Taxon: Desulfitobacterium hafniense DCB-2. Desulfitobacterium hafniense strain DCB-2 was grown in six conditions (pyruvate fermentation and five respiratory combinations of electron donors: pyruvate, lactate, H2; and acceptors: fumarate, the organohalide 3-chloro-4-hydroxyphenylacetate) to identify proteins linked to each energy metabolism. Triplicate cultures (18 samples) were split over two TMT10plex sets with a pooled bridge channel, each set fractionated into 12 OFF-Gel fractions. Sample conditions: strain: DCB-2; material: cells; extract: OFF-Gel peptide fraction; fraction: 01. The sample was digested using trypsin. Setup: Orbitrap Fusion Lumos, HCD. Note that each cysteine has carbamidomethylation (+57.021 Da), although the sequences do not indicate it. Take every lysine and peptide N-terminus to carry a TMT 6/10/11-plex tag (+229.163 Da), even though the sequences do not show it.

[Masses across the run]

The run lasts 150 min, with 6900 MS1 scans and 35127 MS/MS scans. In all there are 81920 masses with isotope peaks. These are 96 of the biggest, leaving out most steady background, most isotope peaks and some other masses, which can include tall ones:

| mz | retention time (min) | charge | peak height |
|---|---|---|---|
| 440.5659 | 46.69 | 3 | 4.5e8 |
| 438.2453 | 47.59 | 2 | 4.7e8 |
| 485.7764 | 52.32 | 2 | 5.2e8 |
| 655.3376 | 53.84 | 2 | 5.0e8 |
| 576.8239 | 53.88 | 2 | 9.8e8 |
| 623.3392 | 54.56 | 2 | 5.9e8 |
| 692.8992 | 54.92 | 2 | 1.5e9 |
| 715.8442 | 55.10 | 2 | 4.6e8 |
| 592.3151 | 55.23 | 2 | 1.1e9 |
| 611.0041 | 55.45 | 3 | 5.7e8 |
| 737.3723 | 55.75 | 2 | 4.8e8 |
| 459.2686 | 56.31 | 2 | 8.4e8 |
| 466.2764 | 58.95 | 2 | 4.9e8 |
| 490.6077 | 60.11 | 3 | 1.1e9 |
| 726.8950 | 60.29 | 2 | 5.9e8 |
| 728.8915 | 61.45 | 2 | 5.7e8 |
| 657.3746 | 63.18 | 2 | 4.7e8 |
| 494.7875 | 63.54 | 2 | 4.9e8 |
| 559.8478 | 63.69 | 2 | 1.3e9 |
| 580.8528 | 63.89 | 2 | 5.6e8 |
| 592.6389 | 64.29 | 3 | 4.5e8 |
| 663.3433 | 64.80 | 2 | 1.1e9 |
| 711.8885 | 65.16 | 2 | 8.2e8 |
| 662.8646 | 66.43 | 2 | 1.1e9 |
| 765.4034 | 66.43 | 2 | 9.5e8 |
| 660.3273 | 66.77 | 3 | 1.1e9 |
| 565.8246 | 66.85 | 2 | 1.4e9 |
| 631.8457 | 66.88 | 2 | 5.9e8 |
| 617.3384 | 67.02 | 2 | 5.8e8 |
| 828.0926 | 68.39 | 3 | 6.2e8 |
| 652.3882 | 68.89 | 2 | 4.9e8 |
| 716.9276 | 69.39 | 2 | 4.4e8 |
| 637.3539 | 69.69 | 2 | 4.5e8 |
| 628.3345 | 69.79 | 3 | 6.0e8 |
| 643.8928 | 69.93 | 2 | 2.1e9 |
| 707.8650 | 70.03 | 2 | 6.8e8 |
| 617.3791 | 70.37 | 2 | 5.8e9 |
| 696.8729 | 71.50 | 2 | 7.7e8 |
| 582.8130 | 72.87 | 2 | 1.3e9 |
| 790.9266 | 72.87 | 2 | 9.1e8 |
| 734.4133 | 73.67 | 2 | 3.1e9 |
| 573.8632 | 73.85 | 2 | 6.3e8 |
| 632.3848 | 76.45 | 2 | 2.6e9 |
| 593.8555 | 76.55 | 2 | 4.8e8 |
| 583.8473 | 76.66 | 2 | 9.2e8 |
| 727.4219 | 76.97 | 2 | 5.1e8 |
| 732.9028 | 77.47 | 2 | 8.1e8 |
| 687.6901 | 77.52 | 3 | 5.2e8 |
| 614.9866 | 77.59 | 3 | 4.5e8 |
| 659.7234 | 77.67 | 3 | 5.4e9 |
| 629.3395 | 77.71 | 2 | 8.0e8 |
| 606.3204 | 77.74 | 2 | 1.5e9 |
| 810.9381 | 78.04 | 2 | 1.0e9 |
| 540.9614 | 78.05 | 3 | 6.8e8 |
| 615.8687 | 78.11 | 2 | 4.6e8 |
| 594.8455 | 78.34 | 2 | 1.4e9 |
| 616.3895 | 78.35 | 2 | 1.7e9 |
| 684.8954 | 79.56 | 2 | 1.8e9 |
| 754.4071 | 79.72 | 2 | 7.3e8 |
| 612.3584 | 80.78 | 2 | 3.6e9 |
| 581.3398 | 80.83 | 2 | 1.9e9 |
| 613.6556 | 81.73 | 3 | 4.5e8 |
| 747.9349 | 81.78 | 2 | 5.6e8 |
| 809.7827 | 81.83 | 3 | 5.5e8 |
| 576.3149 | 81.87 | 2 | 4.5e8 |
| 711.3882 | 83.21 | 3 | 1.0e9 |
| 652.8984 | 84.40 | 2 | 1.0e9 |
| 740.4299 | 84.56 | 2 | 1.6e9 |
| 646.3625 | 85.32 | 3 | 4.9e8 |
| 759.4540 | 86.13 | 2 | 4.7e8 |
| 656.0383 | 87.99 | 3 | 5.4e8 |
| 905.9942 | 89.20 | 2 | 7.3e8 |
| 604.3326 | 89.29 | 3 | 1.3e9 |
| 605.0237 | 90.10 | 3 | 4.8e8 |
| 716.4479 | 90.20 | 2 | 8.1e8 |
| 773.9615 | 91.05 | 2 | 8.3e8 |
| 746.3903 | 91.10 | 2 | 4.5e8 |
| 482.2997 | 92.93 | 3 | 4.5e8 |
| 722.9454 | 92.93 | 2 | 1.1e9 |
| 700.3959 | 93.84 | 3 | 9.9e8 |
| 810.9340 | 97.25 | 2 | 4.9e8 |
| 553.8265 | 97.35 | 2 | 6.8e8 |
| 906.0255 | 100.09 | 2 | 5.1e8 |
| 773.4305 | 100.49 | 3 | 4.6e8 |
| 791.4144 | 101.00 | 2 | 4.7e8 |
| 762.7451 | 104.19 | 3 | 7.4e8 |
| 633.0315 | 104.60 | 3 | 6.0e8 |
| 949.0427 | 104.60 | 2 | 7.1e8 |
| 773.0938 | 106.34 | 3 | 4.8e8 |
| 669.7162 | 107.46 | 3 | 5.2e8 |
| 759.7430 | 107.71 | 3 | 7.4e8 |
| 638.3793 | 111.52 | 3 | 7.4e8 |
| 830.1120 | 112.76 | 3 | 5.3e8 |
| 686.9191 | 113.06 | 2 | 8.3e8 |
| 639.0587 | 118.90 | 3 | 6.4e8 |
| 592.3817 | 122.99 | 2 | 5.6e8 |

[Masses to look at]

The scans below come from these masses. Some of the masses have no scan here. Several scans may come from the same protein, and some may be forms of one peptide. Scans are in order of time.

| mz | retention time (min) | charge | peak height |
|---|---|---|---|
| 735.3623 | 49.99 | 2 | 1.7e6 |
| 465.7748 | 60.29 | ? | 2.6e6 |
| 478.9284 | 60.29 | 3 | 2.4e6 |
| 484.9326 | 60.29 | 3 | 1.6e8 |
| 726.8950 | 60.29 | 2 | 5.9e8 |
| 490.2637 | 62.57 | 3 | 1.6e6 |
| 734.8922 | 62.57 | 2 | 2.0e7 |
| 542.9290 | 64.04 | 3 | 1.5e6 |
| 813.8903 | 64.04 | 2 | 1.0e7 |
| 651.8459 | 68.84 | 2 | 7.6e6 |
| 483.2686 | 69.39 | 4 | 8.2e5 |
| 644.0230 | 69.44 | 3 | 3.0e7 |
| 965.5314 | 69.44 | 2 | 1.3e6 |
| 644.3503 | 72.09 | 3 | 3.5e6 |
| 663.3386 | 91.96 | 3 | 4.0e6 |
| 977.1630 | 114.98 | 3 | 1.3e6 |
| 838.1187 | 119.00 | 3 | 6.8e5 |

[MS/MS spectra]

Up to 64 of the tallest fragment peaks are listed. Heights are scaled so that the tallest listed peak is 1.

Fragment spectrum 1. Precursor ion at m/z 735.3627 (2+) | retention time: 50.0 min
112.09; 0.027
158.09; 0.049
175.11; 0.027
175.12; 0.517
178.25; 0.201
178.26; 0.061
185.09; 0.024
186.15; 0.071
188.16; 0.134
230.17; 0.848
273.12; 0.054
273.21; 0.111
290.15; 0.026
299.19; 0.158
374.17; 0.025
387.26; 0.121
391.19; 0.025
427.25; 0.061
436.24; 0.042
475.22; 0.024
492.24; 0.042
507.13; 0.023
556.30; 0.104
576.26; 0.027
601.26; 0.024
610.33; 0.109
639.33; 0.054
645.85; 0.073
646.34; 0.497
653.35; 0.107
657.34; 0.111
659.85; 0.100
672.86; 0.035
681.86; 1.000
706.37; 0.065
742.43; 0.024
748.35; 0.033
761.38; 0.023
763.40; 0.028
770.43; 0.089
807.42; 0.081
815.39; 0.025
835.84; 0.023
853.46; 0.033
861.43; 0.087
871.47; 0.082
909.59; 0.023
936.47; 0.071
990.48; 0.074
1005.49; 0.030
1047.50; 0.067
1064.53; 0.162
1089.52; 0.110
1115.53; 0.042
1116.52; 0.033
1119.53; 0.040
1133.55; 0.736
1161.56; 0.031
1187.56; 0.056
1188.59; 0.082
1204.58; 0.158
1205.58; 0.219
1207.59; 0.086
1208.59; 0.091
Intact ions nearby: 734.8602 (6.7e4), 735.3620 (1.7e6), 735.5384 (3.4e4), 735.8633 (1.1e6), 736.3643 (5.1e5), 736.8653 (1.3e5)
Putative IDs: unassigned

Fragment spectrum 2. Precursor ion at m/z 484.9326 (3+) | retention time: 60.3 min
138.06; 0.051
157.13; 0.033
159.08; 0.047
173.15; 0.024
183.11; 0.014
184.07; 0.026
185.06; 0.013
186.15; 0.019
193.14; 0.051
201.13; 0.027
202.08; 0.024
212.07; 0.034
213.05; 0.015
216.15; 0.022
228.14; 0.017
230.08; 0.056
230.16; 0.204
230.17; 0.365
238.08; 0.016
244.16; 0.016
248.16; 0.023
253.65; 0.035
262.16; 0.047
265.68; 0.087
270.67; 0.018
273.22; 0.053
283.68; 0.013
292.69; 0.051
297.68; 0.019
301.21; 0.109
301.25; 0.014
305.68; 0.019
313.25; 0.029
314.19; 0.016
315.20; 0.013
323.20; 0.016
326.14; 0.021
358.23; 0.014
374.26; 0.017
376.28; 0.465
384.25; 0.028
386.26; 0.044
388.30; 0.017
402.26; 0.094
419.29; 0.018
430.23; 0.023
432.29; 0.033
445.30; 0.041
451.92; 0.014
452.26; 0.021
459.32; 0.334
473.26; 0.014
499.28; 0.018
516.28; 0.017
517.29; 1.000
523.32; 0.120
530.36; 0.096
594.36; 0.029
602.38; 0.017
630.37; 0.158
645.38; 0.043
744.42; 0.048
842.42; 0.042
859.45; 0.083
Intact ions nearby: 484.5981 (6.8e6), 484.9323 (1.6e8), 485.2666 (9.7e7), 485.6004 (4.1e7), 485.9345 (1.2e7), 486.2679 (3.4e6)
Putative IDs:
1. ATDINDAM(ox)K, probability 99%
Source protein: Malate dehydrogenase (Oxaloacetate-decarboxylating) (NADP(+)) (Dhaf_3085, B8G047)
Ions assigned: 202.08 internal ND-CO; 228.14 internal IN; 230.08 internal ND; 230.16 y2-CH4SO 2+; 230.17 whole tag; 253.65 y2-NH3 2+; 262.16 y2 2+; 265.68 y3-CH4SO 2+; 273.22 a1; 297.68 y3 2+; 301.21 b1; 374.26 a2; 376.28 y1; 384.25 b2-H2O; 402.26 b2; 459.32 y2-CH4SO; 499.28 b3-H2O; 517.29 b3; 523.32 y2; 530.36 y3-CH4SO; 594.36 y3; 602.38 a4; 630.37 b4; 645.38 y4-CH4SO; 744.42 b5; 842.42 b6-NH3; 859.45 b6

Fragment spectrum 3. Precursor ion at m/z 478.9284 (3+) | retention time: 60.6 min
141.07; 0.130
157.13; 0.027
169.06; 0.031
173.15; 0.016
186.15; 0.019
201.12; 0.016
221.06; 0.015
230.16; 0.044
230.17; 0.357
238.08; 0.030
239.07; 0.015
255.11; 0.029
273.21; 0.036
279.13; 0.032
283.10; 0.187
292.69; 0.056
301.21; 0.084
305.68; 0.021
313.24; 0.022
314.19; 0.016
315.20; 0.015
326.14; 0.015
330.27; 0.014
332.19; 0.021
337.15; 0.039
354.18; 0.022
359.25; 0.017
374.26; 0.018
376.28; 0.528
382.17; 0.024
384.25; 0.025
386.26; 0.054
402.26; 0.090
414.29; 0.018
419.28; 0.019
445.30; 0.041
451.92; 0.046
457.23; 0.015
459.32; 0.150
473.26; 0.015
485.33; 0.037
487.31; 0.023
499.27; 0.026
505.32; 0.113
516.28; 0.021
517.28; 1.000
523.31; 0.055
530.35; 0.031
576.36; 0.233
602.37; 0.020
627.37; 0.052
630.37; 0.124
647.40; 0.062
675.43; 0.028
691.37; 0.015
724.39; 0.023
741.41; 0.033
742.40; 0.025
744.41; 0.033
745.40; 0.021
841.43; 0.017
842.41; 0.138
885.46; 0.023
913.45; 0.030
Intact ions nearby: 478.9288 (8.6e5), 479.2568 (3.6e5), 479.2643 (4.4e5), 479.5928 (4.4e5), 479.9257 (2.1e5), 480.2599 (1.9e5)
Compared with scan 2, the neutral mass is about 18.01 Da lighter. The peaks in common include scan 2's b1, b2, b3, b4, b5, y1 and y2. Shifted by that mass: that scan's b6 to 841.43.
Putative IDs:
1. ATDIND(-h2o)AM(ox)K, probability 90%
Source protein: Malate dehydrogenase (Oxaloacetate-decarboxylating) (NADP(+)) (Dhaf_3085, B8G047)
Ions assigned: 141.07 internal D(-h2o)A-CO; 169.06 internal D(-h2o)A; 230.17 whole tag; 273.21 a1; 283.10 internal ND(-h2o)A; 301.21 b1; 359.25 y1-NH3; 374.26 a2; 376.28 y1; 384.25 b2-H2O; 402.26 b2; 459.32 y2-CH4SO; 473.26 parent-NH3 3+; 499.27 b3-H2O; 517.28 b3; 523.31 y2; 530.35 y3-CH4SO; 602.37 a4; 627.37 y4-CH4SO; 630.37 b4; 691.37 y4; 741.41 y5-CH4SO; 744.41 b5; 841.43 b6

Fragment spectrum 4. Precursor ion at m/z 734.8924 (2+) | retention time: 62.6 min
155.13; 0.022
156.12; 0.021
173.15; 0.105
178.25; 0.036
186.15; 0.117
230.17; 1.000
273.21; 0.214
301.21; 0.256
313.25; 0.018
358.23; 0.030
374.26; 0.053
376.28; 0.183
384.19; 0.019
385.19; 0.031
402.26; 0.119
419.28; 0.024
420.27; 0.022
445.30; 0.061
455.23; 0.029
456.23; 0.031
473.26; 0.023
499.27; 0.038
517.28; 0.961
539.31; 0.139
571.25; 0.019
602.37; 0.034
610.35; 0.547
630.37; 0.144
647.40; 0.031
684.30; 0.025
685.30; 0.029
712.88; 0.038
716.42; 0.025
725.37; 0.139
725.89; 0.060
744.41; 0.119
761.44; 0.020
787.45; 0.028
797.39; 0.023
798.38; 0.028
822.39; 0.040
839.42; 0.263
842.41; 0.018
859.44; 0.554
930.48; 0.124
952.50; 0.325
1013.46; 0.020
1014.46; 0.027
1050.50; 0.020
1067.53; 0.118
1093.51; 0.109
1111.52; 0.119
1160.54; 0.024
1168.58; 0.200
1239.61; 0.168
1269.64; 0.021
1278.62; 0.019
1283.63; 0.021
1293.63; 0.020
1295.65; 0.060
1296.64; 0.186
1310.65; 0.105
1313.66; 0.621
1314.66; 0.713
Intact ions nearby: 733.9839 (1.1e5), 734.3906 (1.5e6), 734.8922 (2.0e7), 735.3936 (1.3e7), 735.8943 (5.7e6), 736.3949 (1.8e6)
Against scan 2, this peptide measures about 15.99 Da heavier. Shared peaks include scan 2's b1, b2, b3, b4, b5, b6 and y1. Shifted by that mass: scan 2's y2 to 539.31, y3 to 610.35.
Putative IDs:
1. ATDINDAM(diox)K, probability 90%
Source protein: Malate dehydrogenase (Oxaloacetate-decarboxylating) (NADP(+)) (Dhaf_3085, B8G047)
Ions assigned: 230.17 whole tag; 273.21 a1; 301.21 b1; 374.26 a2; 376.28 y1; 402.26 b2; 499.27 b3-H2O; 517.28 b3; 539.31 y2; 602.37 a4; 610.35 y3; 630.37 b4; 716.42 a5; 725.37 y4; 725.89 parent-H2O 2+; 744.41 b5; 822.39 y5-NH3; 839.42 y5; 842.41 b6-NH3; 859.44 b6; 930.48 b7; 952.50 y6; 1050.50 y7-NH3; 1067.53 y7; 1093.51 b8; 1168.58 y8

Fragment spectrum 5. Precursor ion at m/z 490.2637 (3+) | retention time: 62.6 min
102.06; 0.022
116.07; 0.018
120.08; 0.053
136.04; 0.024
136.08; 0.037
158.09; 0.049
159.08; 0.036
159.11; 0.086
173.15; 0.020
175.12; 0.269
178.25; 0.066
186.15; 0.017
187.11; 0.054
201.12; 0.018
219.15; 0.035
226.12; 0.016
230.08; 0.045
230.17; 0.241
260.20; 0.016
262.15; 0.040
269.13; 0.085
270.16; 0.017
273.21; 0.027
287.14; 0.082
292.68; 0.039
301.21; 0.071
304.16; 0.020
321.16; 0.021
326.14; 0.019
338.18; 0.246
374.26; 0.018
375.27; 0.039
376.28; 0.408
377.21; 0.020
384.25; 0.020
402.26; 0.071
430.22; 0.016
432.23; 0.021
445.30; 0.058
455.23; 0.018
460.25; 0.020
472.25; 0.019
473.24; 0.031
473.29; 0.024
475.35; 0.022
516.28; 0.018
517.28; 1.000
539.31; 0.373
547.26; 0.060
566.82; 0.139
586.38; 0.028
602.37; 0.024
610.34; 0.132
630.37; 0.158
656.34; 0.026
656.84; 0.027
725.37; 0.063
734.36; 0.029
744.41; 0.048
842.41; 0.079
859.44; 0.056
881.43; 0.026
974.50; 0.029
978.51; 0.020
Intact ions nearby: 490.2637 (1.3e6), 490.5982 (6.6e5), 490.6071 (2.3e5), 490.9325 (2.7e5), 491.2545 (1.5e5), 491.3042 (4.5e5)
The same neutral mass as scan 4, in a different charge state and at about the same time. The peaks in common include scan 4's b3, b4, b5, b6, y1, y2, y3 and y4.
Putative IDs:
1. ATDINDAM(diox)K, probability 90%
Source protein: Malate dehydrogenase (Oxaloacetate-decarboxylating) (NADP(+)) (Dhaf_3085, B8G047)
Ions assigned: 230.08 internal ND; 230.17 whole tag; 270.16 y2 2+; 273.21 a1; 301.21 b1; 374.26 a2; 376.28 y1; 384.25 b2-H2O; 402.26 b2; 517.28 b3; 539.31 y2; 602.37 a4; 610.34 y3; 630.37 b4; 725.37 y4; 744.41 b5; 842.41 b6-NH3; 859.44 b6

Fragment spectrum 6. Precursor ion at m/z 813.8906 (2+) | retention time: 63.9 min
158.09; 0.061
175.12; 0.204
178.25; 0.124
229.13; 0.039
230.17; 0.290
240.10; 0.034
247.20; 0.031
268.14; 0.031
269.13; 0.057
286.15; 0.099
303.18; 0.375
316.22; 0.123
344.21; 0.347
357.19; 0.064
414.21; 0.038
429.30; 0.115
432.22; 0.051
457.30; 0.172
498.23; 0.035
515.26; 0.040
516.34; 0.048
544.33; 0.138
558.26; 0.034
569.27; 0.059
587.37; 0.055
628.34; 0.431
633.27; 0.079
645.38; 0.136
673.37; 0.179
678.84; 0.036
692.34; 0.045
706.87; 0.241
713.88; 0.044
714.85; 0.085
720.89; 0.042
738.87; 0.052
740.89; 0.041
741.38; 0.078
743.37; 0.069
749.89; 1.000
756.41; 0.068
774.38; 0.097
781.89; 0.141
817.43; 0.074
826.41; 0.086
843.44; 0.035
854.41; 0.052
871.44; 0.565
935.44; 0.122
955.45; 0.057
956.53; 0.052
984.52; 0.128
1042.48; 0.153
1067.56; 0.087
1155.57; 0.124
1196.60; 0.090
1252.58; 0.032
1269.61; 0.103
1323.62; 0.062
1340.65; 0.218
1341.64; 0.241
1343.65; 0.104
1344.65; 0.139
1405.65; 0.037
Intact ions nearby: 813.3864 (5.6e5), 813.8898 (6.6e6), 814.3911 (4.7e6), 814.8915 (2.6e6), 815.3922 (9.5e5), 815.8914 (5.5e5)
Putative IDs:
1. NLSEM(ox)DLM(ox)EQR, probability 99%
Source protein: Glycerol-3-phosphate dehydrogenase [NAD(P)+] (gpsA, Q24VA4)
Ions assigned: 158.09 y1-NH3; 175.12 y1; 230.17 whole tag; 286.15 y2-NH3; 303.18 y2; 316.22 a1; 344.21 b1; 414.21 y3-H2O; 429.30 a2; 432.22 y3; 457.30 b2; 515.26 y4-CH4SO; 516.34 a3; 544.33 b3; 628.34 y5-CH4SO; 645.38 a4; 673.37 b4; 692.34 y5; 743.37 y6-CH4SO; 756.41 b5-CH4SO; 781.89 parent-CH4SO 2+; 871.44 b6-CH4SO; 935.44 b6; 984.52 b7-CH4SO

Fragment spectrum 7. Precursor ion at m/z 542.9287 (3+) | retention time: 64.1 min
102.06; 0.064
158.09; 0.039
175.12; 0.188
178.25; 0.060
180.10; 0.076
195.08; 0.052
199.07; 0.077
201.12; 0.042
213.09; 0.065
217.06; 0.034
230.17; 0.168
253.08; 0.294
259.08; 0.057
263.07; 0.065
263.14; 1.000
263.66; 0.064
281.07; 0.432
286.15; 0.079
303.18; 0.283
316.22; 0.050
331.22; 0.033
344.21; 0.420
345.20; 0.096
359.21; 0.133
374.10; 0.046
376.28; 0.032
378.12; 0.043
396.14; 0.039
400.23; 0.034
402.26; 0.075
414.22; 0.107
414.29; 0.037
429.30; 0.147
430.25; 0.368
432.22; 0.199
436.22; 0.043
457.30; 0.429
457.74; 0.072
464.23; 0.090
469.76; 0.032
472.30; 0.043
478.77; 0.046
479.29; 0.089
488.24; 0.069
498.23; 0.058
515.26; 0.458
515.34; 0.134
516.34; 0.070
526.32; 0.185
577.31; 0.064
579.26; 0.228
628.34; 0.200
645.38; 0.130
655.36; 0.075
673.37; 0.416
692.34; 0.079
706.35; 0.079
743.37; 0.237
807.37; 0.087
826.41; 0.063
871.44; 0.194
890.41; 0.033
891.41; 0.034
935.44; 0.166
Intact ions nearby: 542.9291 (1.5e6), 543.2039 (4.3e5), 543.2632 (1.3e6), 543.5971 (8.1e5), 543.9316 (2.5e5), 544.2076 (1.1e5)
Same neutral mass as scan 6, at another charge and at about the same time. The peaks in common include that scan's b1, b2, b4, b6, y1, y2, y3 and y5.
Putative IDs:
1. NLSEM(ox)DLM(ox)EQR, probability 99%
Source protein: Glycerol-3-phosphate dehydrogenase [NAD(P)+] (gpsA, Q24VA4)
Ions assigned: 102.06 imm. E; 158.09 y1-NH3; 175.12 y1; 230.17 whole tag; 286.15 y2-NH3; 303.18 y2; 316.22 a1; 344.21 b1; 429.30 a2; 432.22 y3; 457.30 b2; 515.26 y4-CH4SO; 516.34 a3; 526.32 b3-H2O; 579.26 y4; 628.34 y5-CH4SO; 645.38 a4; 655.36 b4-H2O; 673.37 b4; 692.34 y5; 743.37 y6-CH4SO; 807.37 y6; 871.44 b6-CH4SO; 890.41 y7-CH4SO; 891.41 y7-CH4SO isotope; 935.44 b6

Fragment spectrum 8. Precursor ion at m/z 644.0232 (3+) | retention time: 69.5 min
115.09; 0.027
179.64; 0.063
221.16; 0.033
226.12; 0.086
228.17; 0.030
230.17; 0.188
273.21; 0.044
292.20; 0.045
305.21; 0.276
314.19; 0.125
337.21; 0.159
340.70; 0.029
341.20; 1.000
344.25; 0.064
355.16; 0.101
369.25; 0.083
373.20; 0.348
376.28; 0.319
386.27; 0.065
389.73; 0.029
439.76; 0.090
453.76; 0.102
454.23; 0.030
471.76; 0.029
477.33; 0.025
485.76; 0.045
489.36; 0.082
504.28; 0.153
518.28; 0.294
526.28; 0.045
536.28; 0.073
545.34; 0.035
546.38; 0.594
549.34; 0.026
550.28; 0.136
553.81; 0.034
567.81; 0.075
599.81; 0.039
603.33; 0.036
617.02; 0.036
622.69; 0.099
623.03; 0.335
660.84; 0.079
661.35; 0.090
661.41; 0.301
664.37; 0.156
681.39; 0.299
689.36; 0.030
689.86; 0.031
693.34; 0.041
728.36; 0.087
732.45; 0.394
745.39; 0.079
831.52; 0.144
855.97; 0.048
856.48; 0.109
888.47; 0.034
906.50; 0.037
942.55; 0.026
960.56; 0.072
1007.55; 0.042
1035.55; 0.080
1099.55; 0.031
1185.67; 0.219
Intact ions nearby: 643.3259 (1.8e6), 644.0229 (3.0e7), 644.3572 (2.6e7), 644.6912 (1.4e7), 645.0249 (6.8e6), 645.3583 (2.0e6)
Putative IDs:
1. RPM(ox)DPQEVADGLK, probability 99%
Source protein: Malate dehydrogenase (Oxaloacetate-decarboxylating) (NADP(+)) (Dhaf_3085, B8G047)
Ions assigned: 230.17 whole tag; 355.16 internal PQE; 373.20 b4 2+; 376.28 y1; 386.27 b1; 454.23 internal PQEV; 485.76 b6 2+; 489.36 y2; 546.38 y3; 550.28 b7 2+; 599.81 b8 2+; 622.69 parent-CH4SO 3+; 661.41 y4; 681.39 b4-CH4SO; 728.36 b4-NH3; 732.45 y5; 745.39 b4; 831.52 y6; 906.50 b6-CH4SO; 942.55 y7-H2O; 960.56 y7; 1035.55 b7-CH4SO; 1099.55 b7; 1185.67 y9

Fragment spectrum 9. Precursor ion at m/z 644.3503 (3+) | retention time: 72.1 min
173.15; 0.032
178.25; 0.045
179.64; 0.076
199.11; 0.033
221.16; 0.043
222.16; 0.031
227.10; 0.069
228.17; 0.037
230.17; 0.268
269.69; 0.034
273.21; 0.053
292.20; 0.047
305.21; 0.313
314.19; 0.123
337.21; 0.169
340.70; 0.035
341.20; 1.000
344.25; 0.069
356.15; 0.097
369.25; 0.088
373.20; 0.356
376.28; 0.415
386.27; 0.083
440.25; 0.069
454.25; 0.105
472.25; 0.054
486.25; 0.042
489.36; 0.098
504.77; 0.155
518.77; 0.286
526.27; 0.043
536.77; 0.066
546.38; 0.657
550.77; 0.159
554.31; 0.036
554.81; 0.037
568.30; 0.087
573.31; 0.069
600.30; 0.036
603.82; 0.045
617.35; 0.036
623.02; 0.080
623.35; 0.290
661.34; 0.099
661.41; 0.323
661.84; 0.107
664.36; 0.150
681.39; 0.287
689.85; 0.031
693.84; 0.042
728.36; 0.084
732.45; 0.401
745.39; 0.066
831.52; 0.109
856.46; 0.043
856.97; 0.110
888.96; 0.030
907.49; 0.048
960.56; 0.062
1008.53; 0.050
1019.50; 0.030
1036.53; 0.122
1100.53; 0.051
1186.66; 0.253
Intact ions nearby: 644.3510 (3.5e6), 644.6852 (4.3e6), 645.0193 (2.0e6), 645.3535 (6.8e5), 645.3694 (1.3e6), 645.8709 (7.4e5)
Compared with scan 8, the neutral mass is about 0.98 Da heavier. The peaks in common include scan 8's b4 2+, y1, y2, y3, y4, y5, y6 and y7. Shifted by that mass, divided by the ion's charge: scan 8's b6 2+ to 486.25, b7 to 1100.53, b7 2+ to 550.77, b8 2+ to 600.30, y9 to 1186.66.
Putative IDs:
1. RPM(ox)DPQ(deam)EVADGLK, probability 85%
2. RP(ox)MDPQ(deam)EVADGLK, probability 10%
The fragments leave the site open.
Source protein: Malate dehydrogenase (Oxaloacetate-decarboxylating) (NADP(+)) (Dhaf_3085, B8G047)
Ions assigned, taking the likeliest candidate: 230.17 whole tag; 356.15 internal PQ(deam)E; 373.20 b4 2+; 376.28 y1; 386.27 b1; 486.25 b6 2+; 489.36 y2; 546.38 y3; 550.77 b7 2+; 600.30 b8 2+; 623.02 parent-CH4SO 3+; 661.41 y4; 681.39 b4-CH4SO; 728.36 b4-NH3; 732.45 y5; 745.39 b4; 831.52 y6; 907.49 b6-CH4SO; 960.56 y7; 1036.53 b7-CH4SO; 1100.53 b7; 1186.66 y9

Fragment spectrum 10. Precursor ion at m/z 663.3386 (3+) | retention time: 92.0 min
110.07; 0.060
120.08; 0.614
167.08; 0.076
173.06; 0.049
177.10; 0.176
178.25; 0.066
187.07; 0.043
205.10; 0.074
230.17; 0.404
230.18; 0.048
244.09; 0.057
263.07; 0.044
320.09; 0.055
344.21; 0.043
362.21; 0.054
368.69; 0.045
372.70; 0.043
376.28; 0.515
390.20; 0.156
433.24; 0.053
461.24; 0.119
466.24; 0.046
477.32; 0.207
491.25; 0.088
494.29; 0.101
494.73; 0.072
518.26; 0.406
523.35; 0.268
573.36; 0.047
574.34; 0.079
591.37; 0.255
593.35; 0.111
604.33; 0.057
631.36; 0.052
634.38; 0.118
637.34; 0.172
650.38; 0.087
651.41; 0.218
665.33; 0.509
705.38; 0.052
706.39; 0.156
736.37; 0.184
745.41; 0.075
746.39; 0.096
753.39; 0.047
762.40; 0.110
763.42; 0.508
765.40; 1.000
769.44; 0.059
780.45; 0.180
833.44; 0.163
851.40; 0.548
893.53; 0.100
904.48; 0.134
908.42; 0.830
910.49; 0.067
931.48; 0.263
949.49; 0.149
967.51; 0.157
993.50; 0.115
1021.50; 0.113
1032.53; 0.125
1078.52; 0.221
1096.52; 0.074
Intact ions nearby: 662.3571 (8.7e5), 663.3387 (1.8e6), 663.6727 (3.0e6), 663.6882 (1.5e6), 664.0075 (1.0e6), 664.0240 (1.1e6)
Putative IDs:
1. CAGFADGLGFGDNTK, probability 99%
Source protein: Glycerol-3-phosphate dehydrogenase [NAD(P)+] (gpsA, Q24VA4)
Ions assigned: 120.08 imm. F; 173.06 internal DG; 177.10 internal GF-CO; 187.07 internal AD; 205.10 internal GF; 230.17 whole tag; 244.09 internal ADG; 362.21 a1; 376.28 y1; 390.20 b1; 433.24 a2; 461.24 b2; 477.32 y2; 518.26 b3; 573.36 y3-H2O; 574.34 y3-NH3; 591.37 y3; 637.34 a4; 665.33 b4; 706.39 y4; 736.37 b5; 745.41 y5-H2O; 746.39 y5-NH3; 763.42 y5; 851.40 b6; 908.42 b7; 910.49 y6; 949.49 y7-H2O; 967.51 y7; 993.50 a8; 1021.50 b8; 1078.52 b9

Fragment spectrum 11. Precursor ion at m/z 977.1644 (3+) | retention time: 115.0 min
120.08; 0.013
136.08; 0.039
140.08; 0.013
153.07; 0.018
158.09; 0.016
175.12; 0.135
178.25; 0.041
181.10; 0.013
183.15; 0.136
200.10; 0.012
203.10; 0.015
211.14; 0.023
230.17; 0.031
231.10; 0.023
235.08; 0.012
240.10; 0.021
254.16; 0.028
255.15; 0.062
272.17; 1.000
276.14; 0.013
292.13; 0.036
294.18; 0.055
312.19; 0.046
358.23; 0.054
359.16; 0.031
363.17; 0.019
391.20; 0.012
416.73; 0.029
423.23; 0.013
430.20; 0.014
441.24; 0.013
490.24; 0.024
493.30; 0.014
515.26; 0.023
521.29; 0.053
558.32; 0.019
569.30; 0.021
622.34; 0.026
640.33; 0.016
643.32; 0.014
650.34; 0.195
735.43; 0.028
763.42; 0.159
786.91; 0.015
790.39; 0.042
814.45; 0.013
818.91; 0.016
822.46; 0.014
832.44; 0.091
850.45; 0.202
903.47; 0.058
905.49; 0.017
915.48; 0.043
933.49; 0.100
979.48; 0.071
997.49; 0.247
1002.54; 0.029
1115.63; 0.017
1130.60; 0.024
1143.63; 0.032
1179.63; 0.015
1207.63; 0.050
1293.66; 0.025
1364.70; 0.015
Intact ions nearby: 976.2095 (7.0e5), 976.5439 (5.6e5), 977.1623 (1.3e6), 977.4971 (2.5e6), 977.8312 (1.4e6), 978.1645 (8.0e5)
Putative IDs:
1. QYEISM(ox)PITEQAYQVLFQGADPR, probability 99%
Source protein: Glycerol-3-phosphate dehydrogenase [NAD(P)+] (gpsA, Q24VA4)
Ions assigned: 120.08 imm. F; 136.08 imm. Y; 158.09 y1-NH3; 175.12 y1; 183.15 internal PI-CO; 200.10 internal QA; 203.10 internal TE-CO; 211.14 internal PI; 230.17 whole tag; 231.10 internal TE; 235.08 internal SM(ox); 254.16 y2-H2O; 255.15 y2-NH3; 272.17 y2; 276.14 internal FQ; 292.13 internal YQ; 294.18 internal PIT-H2O; 312.19 internal PIT; 358.23 b1; 359.16 internal TEQ; 363.17 internal QAY; 391.20 internal YQV; 430.20 internal TEQA; 441.24 internal PITE; 493.30 a2; 515.26 y5; 521.29 b2; 569.30 internal PITEQ; 622.34 a3; 640.33 internal PITEQA; 643.32 y6; 650.34 b3; 735.43 a4; 763.42 b4; 790.39 y7; 822.46 a5; 832.44 b5-H2O; 850.45 b5; 903.47 y8; 933.49 b6-CH4SO; 979.48 b6-H2O; 997.49 b6; 1002.54 y9; 1130.60 y10; 1143.63 b8-CH4SO; 1179.63 a8; 1207.63 b8; 1293.66 y11; 1364.70 y12

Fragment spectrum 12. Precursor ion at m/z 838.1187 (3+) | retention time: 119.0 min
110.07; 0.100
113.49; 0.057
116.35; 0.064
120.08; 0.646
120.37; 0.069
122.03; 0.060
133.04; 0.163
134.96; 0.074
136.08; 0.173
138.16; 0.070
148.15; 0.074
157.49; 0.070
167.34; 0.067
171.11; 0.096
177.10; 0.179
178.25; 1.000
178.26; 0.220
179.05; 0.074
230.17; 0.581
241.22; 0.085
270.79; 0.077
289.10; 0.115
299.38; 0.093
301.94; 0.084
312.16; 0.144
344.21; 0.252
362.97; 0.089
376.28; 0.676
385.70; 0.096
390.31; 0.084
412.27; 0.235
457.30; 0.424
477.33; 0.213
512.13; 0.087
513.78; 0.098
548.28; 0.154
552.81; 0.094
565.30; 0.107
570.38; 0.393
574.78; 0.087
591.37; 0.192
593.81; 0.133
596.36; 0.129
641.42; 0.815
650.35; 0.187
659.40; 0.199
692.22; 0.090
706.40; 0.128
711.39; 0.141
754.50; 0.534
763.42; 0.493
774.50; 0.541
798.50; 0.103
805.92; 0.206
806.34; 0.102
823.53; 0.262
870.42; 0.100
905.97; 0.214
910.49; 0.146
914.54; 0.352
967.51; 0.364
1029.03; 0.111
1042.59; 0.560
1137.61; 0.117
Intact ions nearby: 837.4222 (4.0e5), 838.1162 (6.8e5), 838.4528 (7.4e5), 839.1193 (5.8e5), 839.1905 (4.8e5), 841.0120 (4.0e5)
Against scan 10, this peptide measures about 524.34 Da heavier. Recurring here: scan 10's y1, y2, y3, y4, y5, y6 and y7. Shifted by that mass: that scan's b1 to 914.54 (b6 here), b3 to 1042.59 (b8 here).
Putative IDs:
1. NIIALCAGFADGLGFGDNTK, probability 99%
Source protein: Glycerol-3-phosphate dehydrogenase [NAD(P)+] (gpsA, Q24VA4)
Ions assigned: 120.08 imm. F; 133.04 imm. C(cam); 171.11 internal GL; 230.17 whole tag; 289.10 internal CAG; 344.21 b1; 376.28 y1; 457.30 b2; 477.33 y2; 570.38 b3; 591.37 y3; 641.42 b4; 706.40 y4; 754.50 b5; 763.42 y5; 910.49 y6; 914.54 b6; 967.51 y7; 1042.59 b8; 1137.61 y9

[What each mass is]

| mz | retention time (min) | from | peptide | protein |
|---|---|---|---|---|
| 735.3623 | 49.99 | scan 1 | unlabelled | - |
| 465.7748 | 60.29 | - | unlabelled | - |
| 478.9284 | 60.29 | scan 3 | ATDIND(-h2o)AM(ox)K | Malate dehydrogenase (Oxaloacetate-decarboxylating) (NADP(+)) (B8G047) |
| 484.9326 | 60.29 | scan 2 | ATDINDAM(ox)K | Malate dehydrogenase (Oxaloacetate-decarboxylating) (NADP(+)) (B8G047) |
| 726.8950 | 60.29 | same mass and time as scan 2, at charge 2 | ATDINDAM(ox)K | Malate dehydrogenase (Oxaloacetate-decarboxylating) (NADP(+)) (B8G047) |
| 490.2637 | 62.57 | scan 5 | ATDINDAM(diox)K | Malate dehydrogenase (Oxaloacetate-decarboxylating) (NADP(+)) (B8G047) |
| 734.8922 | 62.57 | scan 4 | ATDINDAM(diox)K | Malate dehydrogenase (Oxaloacetate-decarboxylating) (NADP(+)) (B8G047) |
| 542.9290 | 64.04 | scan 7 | NLSEM(ox)DLM(ox)EQR | gpsA |
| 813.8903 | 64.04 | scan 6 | NLSEM(ox)DLM(ox)EQR | gpsA |
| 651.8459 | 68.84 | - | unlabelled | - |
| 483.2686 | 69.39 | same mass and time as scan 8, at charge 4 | RPM(ox)DPQEVADGLK | Malate dehydrogenase (Oxaloacetate-decarboxylating) (NADP(+)) (B8G047) |
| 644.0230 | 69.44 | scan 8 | RPM(ox)DPQEVADGLK | Malate dehydrogenase (Oxaloacetate-decarboxylating) (NADP(+)) (B8G047) |
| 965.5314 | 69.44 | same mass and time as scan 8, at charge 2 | RPM(ox)DPQEVADGLK | Malate dehydrogenase (Oxaloacetate-decarboxylating) (NADP(+)) (B8G047) |
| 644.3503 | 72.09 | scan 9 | RPM(ox)DPQ(deam)EVADGLK (site uncertain) | Malate dehydrogenase (Oxaloacetate-decarboxylating) (NADP(+)) (B8G047) |
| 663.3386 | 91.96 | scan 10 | CAGFADGLGFGDNTK | gpsA |
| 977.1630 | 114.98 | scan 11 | QYEISM(ox)PITEQAYQVLFQGADPR | gpsA |
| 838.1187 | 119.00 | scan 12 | NIIALCAGFADGLGFGDNTK | gpsA |

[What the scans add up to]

- Scans 2, 3, 4, 5, 8 and 9: 2 peptides of Malate dehydrogenase (Oxaloacetate-decarboxylating) (NADP(+)) (Dhaf_3085, B8G047). These scans cover residues 340-348 and 398-410 of its 418 residues.
- Scans 6, 7, 10, 11 and 12: 4 peptides of Glycerol-3-phosphate dehydrogenase [NAD(P)+] (gpsA, Q24VA4). These scans cover residues 33-43, 189-208 and 292-314 of its 352 residues.